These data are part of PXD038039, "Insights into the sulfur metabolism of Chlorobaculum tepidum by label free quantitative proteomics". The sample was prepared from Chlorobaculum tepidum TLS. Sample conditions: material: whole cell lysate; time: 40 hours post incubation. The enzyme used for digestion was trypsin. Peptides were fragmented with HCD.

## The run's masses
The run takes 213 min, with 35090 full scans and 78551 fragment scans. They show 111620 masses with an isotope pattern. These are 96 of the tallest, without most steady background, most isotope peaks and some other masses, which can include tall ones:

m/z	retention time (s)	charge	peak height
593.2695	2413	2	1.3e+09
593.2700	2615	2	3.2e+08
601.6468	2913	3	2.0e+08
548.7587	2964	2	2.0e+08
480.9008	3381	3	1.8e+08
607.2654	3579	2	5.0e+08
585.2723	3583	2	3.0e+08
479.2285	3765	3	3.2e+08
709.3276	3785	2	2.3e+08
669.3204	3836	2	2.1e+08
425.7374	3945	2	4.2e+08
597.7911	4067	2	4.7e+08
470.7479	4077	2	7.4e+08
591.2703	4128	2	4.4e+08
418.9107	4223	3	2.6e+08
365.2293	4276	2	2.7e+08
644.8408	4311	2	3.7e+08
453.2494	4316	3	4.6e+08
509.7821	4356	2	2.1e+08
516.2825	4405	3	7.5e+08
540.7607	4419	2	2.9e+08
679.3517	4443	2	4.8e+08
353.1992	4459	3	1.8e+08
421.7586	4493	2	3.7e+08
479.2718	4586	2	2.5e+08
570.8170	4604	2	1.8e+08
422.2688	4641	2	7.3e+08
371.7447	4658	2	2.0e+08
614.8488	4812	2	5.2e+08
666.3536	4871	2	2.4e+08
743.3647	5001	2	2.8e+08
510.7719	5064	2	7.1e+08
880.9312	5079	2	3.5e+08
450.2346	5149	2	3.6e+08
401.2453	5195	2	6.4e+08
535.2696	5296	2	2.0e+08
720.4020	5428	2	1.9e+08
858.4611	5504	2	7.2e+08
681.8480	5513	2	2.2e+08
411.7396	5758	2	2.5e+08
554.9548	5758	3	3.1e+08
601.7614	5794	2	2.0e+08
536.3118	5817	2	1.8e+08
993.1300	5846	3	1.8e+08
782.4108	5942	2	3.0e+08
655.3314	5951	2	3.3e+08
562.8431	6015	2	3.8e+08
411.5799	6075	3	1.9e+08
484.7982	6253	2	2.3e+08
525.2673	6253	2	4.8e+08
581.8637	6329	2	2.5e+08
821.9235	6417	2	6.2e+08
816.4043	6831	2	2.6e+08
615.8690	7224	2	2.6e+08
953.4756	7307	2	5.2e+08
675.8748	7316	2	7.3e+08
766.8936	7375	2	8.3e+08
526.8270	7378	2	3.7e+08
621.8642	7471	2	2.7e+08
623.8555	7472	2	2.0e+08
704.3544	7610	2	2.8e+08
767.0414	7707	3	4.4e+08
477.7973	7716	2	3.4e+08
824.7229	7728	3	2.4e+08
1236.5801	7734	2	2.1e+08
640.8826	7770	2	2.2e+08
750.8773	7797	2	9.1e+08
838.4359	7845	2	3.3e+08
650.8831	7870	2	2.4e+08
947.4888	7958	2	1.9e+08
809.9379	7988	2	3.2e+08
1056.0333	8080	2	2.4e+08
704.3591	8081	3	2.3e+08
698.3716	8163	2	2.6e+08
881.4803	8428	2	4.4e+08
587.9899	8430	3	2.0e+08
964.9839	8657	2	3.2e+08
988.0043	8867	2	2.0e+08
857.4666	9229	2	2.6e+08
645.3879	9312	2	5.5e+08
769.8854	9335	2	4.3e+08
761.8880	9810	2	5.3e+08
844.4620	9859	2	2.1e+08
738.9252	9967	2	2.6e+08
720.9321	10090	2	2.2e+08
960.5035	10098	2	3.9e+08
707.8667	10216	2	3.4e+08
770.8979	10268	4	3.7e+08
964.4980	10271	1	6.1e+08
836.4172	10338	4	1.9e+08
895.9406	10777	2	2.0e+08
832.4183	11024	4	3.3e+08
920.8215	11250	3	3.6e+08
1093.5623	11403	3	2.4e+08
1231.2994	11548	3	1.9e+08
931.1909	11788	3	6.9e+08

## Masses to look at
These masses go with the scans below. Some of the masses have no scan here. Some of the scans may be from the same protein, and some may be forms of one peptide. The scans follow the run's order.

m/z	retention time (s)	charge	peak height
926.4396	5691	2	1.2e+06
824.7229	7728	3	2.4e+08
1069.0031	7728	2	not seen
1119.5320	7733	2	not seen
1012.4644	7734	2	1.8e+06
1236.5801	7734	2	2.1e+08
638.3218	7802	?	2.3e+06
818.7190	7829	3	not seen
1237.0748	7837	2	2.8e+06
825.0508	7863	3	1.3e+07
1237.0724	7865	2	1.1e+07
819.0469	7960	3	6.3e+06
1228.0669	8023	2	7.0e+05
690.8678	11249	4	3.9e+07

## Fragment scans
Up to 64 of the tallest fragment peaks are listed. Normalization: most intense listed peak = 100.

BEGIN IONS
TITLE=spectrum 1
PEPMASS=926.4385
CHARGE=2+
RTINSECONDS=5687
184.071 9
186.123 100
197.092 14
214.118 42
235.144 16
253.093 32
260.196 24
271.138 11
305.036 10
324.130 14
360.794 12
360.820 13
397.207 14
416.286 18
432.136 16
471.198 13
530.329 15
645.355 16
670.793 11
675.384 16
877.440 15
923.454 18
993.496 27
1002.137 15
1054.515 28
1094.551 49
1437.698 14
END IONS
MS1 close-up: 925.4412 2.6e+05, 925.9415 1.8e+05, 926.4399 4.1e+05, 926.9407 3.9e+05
Interpreted peaks: {"186.12": "a2", "197.09": "b2-NH3", "214.12": "b2", "260.20": "y2", "271.14": "int. NGV", "416.29": "y4", "432.14": "int. DSDN", "530.33": "y5", "645.36": "y6", "993.50": "y9", "1094.55": "y10"}
Best hit: NVDSDNITANYDNGVLK
Confidence: 90%
Protein: Heat shock protein, Hsp20 family (CT1970, Q8KB28)

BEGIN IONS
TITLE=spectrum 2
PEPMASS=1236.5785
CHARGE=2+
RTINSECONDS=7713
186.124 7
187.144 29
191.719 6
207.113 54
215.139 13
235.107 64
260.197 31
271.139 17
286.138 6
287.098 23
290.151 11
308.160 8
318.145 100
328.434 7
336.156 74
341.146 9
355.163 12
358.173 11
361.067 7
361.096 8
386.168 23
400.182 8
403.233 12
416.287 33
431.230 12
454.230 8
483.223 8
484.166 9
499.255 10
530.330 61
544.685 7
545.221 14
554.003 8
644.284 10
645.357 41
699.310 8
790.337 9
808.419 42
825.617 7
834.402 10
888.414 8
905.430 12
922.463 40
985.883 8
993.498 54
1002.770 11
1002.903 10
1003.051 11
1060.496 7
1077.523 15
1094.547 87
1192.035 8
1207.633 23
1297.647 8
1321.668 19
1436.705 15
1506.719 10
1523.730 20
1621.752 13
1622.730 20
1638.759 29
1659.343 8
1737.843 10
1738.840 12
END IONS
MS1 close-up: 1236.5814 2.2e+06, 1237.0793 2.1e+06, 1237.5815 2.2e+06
Relative to scan 1, the neutral mass is about 620.28 Da heavier. The peaks in common include that scan's y2, y4, y5, y6, y9 and y10. Shifted by that mass: scan 1's b2 to 834.40 (b8 here).
Interpreted peaks: {"187.14": "int. TI-CO", "207.11": "a2", "215.14": "int. TI", "235.11": "b2", "260.20": "y2", "271.14": "int. NGV", "286.14": "int. IGD", "287.10": "int. GDN", "308.16": "a3", "318.15": "b3-H2O", "336.16": "b3", "386.17": "int. GDNV", "400.18": "int. IGDN", "416.29": "y4", "431.23": "b4-H2O", "530.33": "y5", "645.36": "y6", "808.42": "y7", "834.40": "b8", "905.43": "y8-NH3", "922.46": "y8", "993.50": "y9", "1060.50": "y20-NH3 2+", "1077.52": "y10-NH3", "1094.55": "y10", "1207.63": "y11", "1321.67": "y12", "1436.71": "y13", "1506.72": "y14-NH3", "1523.73": "y14", "1638.76": "y15", "1737.84": "y16", "1738.84": "y16 isotope"}
Best hit: SFTIGDNVDSDNITANYDNGVLK
Confidence: 99%
Protein: Heat shock protein, Hsp20 family (CT1970, Q8KB28)

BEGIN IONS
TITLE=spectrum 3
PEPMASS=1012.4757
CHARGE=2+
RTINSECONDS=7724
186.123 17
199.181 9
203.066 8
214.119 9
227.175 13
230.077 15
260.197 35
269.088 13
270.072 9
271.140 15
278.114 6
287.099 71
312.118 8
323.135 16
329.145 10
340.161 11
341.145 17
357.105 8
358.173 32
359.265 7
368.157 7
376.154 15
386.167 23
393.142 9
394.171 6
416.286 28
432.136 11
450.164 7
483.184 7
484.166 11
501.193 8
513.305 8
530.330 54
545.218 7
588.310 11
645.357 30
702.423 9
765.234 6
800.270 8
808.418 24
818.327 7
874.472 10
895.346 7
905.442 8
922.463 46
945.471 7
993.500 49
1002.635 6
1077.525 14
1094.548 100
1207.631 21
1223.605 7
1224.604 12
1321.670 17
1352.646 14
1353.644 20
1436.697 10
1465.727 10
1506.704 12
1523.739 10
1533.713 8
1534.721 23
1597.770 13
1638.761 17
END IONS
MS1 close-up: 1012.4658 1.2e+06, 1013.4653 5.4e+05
Against scan 1, this peptide measures about 172.07 Da heavier. Recurring here: that scan's y2, y4, y5, y6, y9 and y10.
Interpreted peaks: {"186.12": "int. NV-CO", "203.07": "int. DS", "214.12": "int. NV", "230.08": "int. DN", "260.20": "y2", "269.09": "b3-H2O", "270.07": "b3-NH3", "271.14": "int. NGV", "278.11": "int. NY", "287.10": "b3", "329.15": "int. DNV", "358.17": "a4", "359.27": "y3", "368.16": "b4-H2O", "386.17": "b4", "393.14": "int. NYD", "416.29": "y4", "432.14": "int. DSDN", "450.16": "int. YDNG", "483.18": "b5-H2O", "484.17": "b5-NH3", "501.19": "b5", "513.31": "y5-NH3", "530.33": "y5", "645.36": "y6", "800.27": "b8-NH3", "808.42": "y7", "905.44": "y8-NH3", "922.46": "y8", "993.50": "y9", "1077.53": "y10-NH3", "1094.55": "y10", "1207.63": "y11", "1321.67": "y12", "1436.70": "y13", "1506.70": "y14-NH3", "1523.74": "y14", "1638.76": "y15"}
Best hit: GDNVDSDNITANYDNGVLK
Confidence: 90%
Protein: Heat shock protein, Hsp20 family (CT1970, Q8KB28)

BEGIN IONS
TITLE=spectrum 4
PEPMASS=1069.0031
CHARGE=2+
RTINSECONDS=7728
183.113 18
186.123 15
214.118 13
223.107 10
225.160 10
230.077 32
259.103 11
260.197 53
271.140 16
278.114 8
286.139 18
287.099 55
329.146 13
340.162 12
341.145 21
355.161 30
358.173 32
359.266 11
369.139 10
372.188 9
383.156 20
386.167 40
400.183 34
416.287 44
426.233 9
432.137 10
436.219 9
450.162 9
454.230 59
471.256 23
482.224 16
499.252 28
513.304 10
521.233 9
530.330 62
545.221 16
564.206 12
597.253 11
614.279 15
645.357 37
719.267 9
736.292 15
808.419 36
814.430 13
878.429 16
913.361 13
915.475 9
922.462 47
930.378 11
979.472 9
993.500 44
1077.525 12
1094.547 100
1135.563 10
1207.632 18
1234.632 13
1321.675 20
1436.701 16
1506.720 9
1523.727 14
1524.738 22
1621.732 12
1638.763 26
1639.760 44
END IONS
Compared with scan 3, this peptide measures about 113.05 Da heavier. Recurring here: that scan's y8, y9, y10, y11, y12, y13, y14 and y15.
Interpreted peaks: {"186.12": "int. NV-CO", "214.12": "int. NV", "230.08": "int. DN", "260.20": "y2", "271.14": "int. NGV", "278.11": "int. NY", "286.14": "b3", "287.10": "int. GDN", "329.15": "int. DNV", "359.27": "y3", "372.19": "a4", "383.16": "b4-NH3", "386.17": "int. GDNV", "400.18": "b4", "416.29": "y4", "432.14": "int. DSDN", "450.16": "int. YDNG", "471.26": "a5", "482.22": "b5-NH3", "499.25": "b5", "513.30": "y5-NH3", "530.33": "y5", "597.25": "b6-NH3", "614.28": "b6", "645.36": "y6", "808.42": "y7", "913.36": "b9-NH3", "922.46": "y8", "930.38": "b9", "993.50": "y9", "1077.53": "y10-NH3", "1094.55": "y10", "1207.63": "y11", "1321.68": "y12", "1436.70": "y13", "1506.72": "y14-NH3", "1523.73": "y14", "1524.74": "y14 isotope", "1621.73": "y15-NH3", "1638.76": "y15", "1639.76": "y15 isotope"}
Best hit: IGDNVDSDNITANYDNGVLK
Confidence: 99%
Protein: Heat shock protein, Hsp20 family (CT1970, Q8KB28)

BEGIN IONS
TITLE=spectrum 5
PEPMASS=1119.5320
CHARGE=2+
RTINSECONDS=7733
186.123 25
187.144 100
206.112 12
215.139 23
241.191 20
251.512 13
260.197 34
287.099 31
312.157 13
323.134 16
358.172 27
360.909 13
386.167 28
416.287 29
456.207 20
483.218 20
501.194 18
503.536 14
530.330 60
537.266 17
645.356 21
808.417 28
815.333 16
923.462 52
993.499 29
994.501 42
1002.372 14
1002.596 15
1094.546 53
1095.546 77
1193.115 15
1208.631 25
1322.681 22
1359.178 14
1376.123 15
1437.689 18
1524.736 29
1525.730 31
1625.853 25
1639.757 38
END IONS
Compared with scan 4, this peptide measures about 101.06 Da heavier. The peaks in common include that scan's y2, y4, y5, y6, y7, y9 and y10.
Interpreted peaks: {"187.14": "a2", "215.14": "b2", "260.20": "y2", "287.10": "int. GDN", "386.17": "int. GDNV", "416.29": "y4", "483.22": "b5-H2O", "530.33": "y5", "645.36": "y6", "808.42": "y7", "993.50": "y9", "1094.55": "y10"}
Best hit: TIGDNVDSDNITANYDNGVLK
Confidence: 90%
Protein: Heat shock protein, Hsp20 family (CT1970, Q8KB28)

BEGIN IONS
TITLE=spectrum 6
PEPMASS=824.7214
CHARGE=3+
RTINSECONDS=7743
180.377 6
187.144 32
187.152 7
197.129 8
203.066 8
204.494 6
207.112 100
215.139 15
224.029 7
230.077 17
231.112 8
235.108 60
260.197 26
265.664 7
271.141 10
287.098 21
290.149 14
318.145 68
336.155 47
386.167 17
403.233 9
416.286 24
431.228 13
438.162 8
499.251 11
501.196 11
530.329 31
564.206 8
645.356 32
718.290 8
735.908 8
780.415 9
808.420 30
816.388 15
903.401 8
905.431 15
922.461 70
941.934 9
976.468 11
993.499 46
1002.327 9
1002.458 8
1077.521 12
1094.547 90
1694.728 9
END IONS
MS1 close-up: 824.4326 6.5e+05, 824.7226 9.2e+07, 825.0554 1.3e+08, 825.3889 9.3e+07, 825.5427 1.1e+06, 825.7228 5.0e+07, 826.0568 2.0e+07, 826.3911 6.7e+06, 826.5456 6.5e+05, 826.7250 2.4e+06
The same neutral mass as scan 2, at another charge. The peaks in common include scan 2's y2, y4, y5, y6, y7, y8, y9 and y10.
Interpreted peaks: {"187.14": "int. TI-CO", "197.13": "int. TI-H2O", "203.07": "int. DS", "207.11": "a2", "215.14": "int. TI", "230.08": "int. DN", "235.11": "b2", "260.20": "y2", "271.14": "int. NGV", "287.10": "int. GDN", "318.15": "b3-H2O", "336.16": "b3", "386.17": "int. GDNV", "416.29": "y4", "431.23": "b4-H2O", "530.33": "y5", "645.36": "y6", "808.42": "y7", "816.39": "b8-H2O", "905.43": "y8-NH3", "922.46": "y8", "976.47": "y9-NH3", "993.50": "y9", "1077.52": "y10-NH3", "1094.55": "y10"}
Best hit: SFTIGDNVDSDNITANYDNGVLK
Confidence: 90%
Protein: Heat shock protein, Hsp20 family (CT1970, Q8KB28)

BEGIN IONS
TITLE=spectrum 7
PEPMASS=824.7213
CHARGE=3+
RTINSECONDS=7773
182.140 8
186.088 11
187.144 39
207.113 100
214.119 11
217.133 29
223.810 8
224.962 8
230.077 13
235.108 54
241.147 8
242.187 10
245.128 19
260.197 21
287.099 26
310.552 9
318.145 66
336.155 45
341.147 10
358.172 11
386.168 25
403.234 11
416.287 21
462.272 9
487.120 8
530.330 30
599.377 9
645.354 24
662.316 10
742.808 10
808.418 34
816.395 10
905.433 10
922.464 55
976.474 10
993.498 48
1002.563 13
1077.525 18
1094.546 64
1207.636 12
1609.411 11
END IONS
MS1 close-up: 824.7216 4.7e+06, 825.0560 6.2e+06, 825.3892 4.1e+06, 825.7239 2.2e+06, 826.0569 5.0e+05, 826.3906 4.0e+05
Same precursor as scan 6. The peaks in common include scan 6's y2, y4, y5, y6, y7, y8, y9 and y10.
Interpreted peaks: {"186.09": "int. AN", "207.11": "a2", "214.12": "int. NV", "230.08": "int. DN", "235.11": "b2", "242.19": "y2-H2O", "260.20": "y2", "287.10": "int. GDN", "318.15": "b3-H2O", "336.16": "b3", "386.17": "int. GDNV", "416.29": "y4", "530.33": "y5", "645.35": "y6", "808.42": "y7", "816.40": "b8-H2O", "905.43": "y8-NH3", "922.46": "y8", "976.47": "y9-NH3", "993.50": "y9", "1077.53": "y10-NH3", "1094.55": "y10", "1207.64": "y11"}
Best hit: SFTIGDNVDSDNITANYDNGVLK
Confidence: 99%
Protein: Heat shock protein, Hsp20 family (CT1970, Q8KB28)

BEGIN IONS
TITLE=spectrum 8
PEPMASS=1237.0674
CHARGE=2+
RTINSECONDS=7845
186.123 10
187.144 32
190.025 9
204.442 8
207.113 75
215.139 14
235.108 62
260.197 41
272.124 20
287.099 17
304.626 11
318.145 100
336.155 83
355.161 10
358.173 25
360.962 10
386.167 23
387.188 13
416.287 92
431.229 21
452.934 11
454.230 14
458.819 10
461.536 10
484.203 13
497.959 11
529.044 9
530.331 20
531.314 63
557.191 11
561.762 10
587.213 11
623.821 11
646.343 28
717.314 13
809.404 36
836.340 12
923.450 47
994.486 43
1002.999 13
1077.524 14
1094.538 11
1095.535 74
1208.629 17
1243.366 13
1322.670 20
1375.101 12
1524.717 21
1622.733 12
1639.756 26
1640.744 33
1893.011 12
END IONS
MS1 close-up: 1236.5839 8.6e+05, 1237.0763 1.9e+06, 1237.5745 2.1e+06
Against scan 2, this peptide measures about 0.98 Da heavier. The peaks in common include that scan's b2, b3, y2 and y4. Moved by the same mass: that scan's y5 to 531.31, y6 to 646.34, y7 to 809.40, y8 to 923.45, y9 to 994.49.
Interpreted peaks: {"187.14": "int. TI-CO", "207.11": "a2", "215.14": "int. TI", "235.11": "b2", "260.20": "y2", "272.12": "int. N[Deamidated]GV", "287.10": "int. GDN", "318.15": "b3-H2O", "336.16": "b3", "386.17": "int. GDNV", "387.19": "int. TIGD", "416.29": "y4", "431.23": "b4-H2O", "531.31": "y5", "646.34": "y6", "717.31": "b7-H2O", "809.40": "y7", "923.45": "y8", "994.49": "y9", "1077.52": "y10-H2O", "1095.54": "y10", "1208.63": "y11", "1322.67": "y12", "1524.72": "y14", "1622.73": "y15-NH3", "1639.76": "y15"}
Best hit: SFTIGDNVDSDNITANYDN[Deamidated]GVLK
Confidence: 98%
Protein: Heat shock protein, Hsp20 family (CT1970, Q8KB28)

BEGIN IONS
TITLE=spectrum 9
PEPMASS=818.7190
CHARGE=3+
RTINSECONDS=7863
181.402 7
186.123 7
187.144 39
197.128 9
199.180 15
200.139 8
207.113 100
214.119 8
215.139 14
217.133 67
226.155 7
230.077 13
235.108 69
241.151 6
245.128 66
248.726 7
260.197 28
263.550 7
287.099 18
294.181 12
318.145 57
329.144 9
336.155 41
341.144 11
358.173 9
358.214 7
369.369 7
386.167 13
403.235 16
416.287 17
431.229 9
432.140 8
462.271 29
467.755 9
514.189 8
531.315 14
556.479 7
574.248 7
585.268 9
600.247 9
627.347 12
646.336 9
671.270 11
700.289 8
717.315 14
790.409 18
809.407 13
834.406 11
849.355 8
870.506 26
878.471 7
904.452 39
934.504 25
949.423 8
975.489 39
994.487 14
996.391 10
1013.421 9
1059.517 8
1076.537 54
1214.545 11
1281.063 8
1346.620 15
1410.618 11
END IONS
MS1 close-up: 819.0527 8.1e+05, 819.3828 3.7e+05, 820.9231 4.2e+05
Against scan 7, the neutral mass is about 18.01 Da lighter. Recurring here: that scan's b2, b3, y2 and y4. Moved by the same mass: that scan's y6 to 627.35, y7 to 790.41, y8 to 904.45, y9 to 975.49, y10 to 1076.54.
Interpreted peaks: {"186.12": "int. NV-CO", "187.14": "int. TI-CO", "197.13": "int. TI-H2O", "207.11": "a2", "214.12": "int. NV", "215.14": "int. TI", "230.08": "int. DN", "235.11": "b2", "260.20": "y2", "287.10": "int. GDN", "318.15": "b3-H2O", "329.14": "int. DNV", "336.16": "b3", "386.17": "int. GDNV", "416.29": "y4", "431.23": "b4-H2O", "432.14": "int. DSDN", "627.35": "y6", "717.32": "b7-H2O", "790.41": "y7", "834.41": "b8", "904.45": "y8", "949.42": "b9", "975.49": "y9", "1059.52": "y10-NH3", "1076.54": "y10"}
Best hit: SFTIGDNVDSDNITANYD[Dehydrated]NGVLK
Confidence: 85%
Also possible: something unlisted [15%]
Protein: Heat shock protein, Hsp20 family (CT1970, Q8KB28)

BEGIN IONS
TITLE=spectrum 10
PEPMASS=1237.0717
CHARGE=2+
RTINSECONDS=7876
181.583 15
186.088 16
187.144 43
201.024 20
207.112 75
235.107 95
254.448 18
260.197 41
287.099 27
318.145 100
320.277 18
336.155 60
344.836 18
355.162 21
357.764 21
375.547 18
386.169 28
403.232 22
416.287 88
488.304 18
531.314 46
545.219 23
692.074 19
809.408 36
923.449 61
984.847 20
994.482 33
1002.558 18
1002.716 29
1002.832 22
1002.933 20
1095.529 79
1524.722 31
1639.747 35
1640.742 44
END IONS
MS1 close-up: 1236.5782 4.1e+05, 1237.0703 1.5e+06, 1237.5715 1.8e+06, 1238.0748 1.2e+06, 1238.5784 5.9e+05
Same precursor as scan 8. Recurring here: scan 8's y4, y5, y7, y8, y9, y10, y14 and y15.
Interpreted peaks: {"186.09": "int. AN", "207.11": "a2", "235.11": "b2", "260.20": "y2", "287.10": "int. GDN", "318.15": "b3-H2O", "336.16": "b3", "386.17": "int. GDNV", "416.29": "y4", "531.31": "y5", "809.41": "y7", "923.45": "y8", "994.48": "y9", "1095.53": "y10", "1524.72": "y14", "1639.75": "y15", "1640.74": "y15 isotope"}
Best hit: SFTIGDNVDSDNITANYDN[Deamidated]GVLK
Confidence: 99%
Protein: Heat shock protein, Hsp20 family (CT1970, Q8KB28)

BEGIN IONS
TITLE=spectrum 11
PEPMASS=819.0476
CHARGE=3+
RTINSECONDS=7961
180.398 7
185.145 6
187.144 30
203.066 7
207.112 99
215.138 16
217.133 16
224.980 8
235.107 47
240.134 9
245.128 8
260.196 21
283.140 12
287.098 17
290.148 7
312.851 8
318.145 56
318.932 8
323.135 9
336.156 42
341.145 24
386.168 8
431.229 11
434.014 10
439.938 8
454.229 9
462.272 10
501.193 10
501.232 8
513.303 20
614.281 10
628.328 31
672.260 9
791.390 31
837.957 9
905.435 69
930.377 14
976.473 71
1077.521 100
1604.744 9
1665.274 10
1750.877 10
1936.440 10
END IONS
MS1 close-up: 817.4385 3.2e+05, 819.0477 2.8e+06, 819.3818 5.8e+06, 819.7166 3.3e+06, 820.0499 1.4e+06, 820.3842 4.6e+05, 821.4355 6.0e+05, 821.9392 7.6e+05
Interpreted peaks: {"187.14": "int. TI-CO", "203.07": "int. DS", "207.11": "a2", "215.14": "int. TI", "235.11": "b2", "260.20": "y2", "287.10": "int. GDN", "318.15": "b3-H2O", "336.16": "b3", "386.17": "int. GDNV", "431.23": "b4-H2O", "513.30": "y5", "628.33": "y6", "791.39": "y7", "905.44": "y8", "976.47": "y9", "1077.52": "y10"}
Best hit: SFTIGDNVDSDNITANYDN[Ammonia-loss]GVLK
Confidence: 40%
Also possible: something unlisted [60%]
Protein: Heat shock protein, Hsp20 family (CT1970, Q8KB28), if the peptide is right

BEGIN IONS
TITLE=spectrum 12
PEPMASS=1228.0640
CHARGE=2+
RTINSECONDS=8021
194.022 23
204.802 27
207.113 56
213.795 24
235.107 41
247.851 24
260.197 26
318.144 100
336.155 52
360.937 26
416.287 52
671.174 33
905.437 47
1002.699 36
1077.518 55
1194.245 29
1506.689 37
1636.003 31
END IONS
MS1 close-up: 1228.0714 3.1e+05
Interpreted peaks: {"207.11": "a2", "235.11": "b2", "260.20": "y2", "318.14": "b3-H2O", "336.16": "b3", "416.29": "y4", "905.44": "y8", "1077.52": "y10", "1506.69": "y14"}
Best hit: SFTIGDNVDSDNITAN[Ammonia-loss]YDNGVLK
Confidence: 20%
Also possible: SFTIGDNVDSDNITANYDN[Ammonia-loss]GVLK [20%]; something unlisted [60%]
These differ only in where the modification sits.
Protein: Heat shock protein, Hsp20 family (CT1970, Q8KB28), if the peptide is right

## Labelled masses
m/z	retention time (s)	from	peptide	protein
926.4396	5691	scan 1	NVDSDNITANYDNGVLK	Heat shock protein, Hsp20 family (Q8KB28)
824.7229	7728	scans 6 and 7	SFTIGDNVDSDNITANYDNGVLK	Heat shock protein, Hsp20 family (Q8KB28)
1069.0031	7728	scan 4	IGDNVDSDNITANYDNGVLK	Heat shock protein, Hsp20 family (Q8KB28)
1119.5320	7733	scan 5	TIGDNVDSDNITANYDNGVLK	Heat shock protein, Hsp20 family (Q8KB28)
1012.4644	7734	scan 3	GDNVDSDNITANYDNGVLK	Heat shock protein, Hsp20 family (Q8KB28)
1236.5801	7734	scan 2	SFTIGDNVDSDNITANYDNGVLK	Heat shock protein, Hsp20 family (Q8KB28)
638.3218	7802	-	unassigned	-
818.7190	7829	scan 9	SFTIGDNVDSDNITANYD[Dehydrated]NGVLK	Heat shock protein, Hsp20 family (Q8KB28)
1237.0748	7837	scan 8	SFTIGDNVDSDNITANYDN[Deamidated]GVLK	Heat shock protein, Hsp20 family (Q8KB28)
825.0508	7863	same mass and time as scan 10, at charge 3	SFTIGDNVDSDNITANYDN[Deamidated]GVLK	Heat shock protein, Hsp20 family (Q8KB28)
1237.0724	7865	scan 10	SFTIGDNVDSDNITANYDN[Deamidated]GVLK	Heat shock protein, Hsp20 family (Q8KB28)
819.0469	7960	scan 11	SFTIGDNVDSDNITANYDN[Ammonia-loss]GVLK (only a guess)	Heat shock protein, Hsp20 family (Q8KB28), if the peptide is right
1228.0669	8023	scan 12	SFTIGDNVDSDNITAN[Ammonia-loss]YDNGVLK (only a guess)	Heat shock protein, Hsp20 family (Q8KB28), if the peptide is right
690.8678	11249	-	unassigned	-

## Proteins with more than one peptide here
- Scans 1, 2, 3, 4, 5, 6, 7, 8, 9 and 10: 5 peptides of Heat shock protein, Hsp20 family (CT1970, Q8KB28). These scans cover residues 101-123 of its 142 residues. Scans 11 and 12 may belong here too.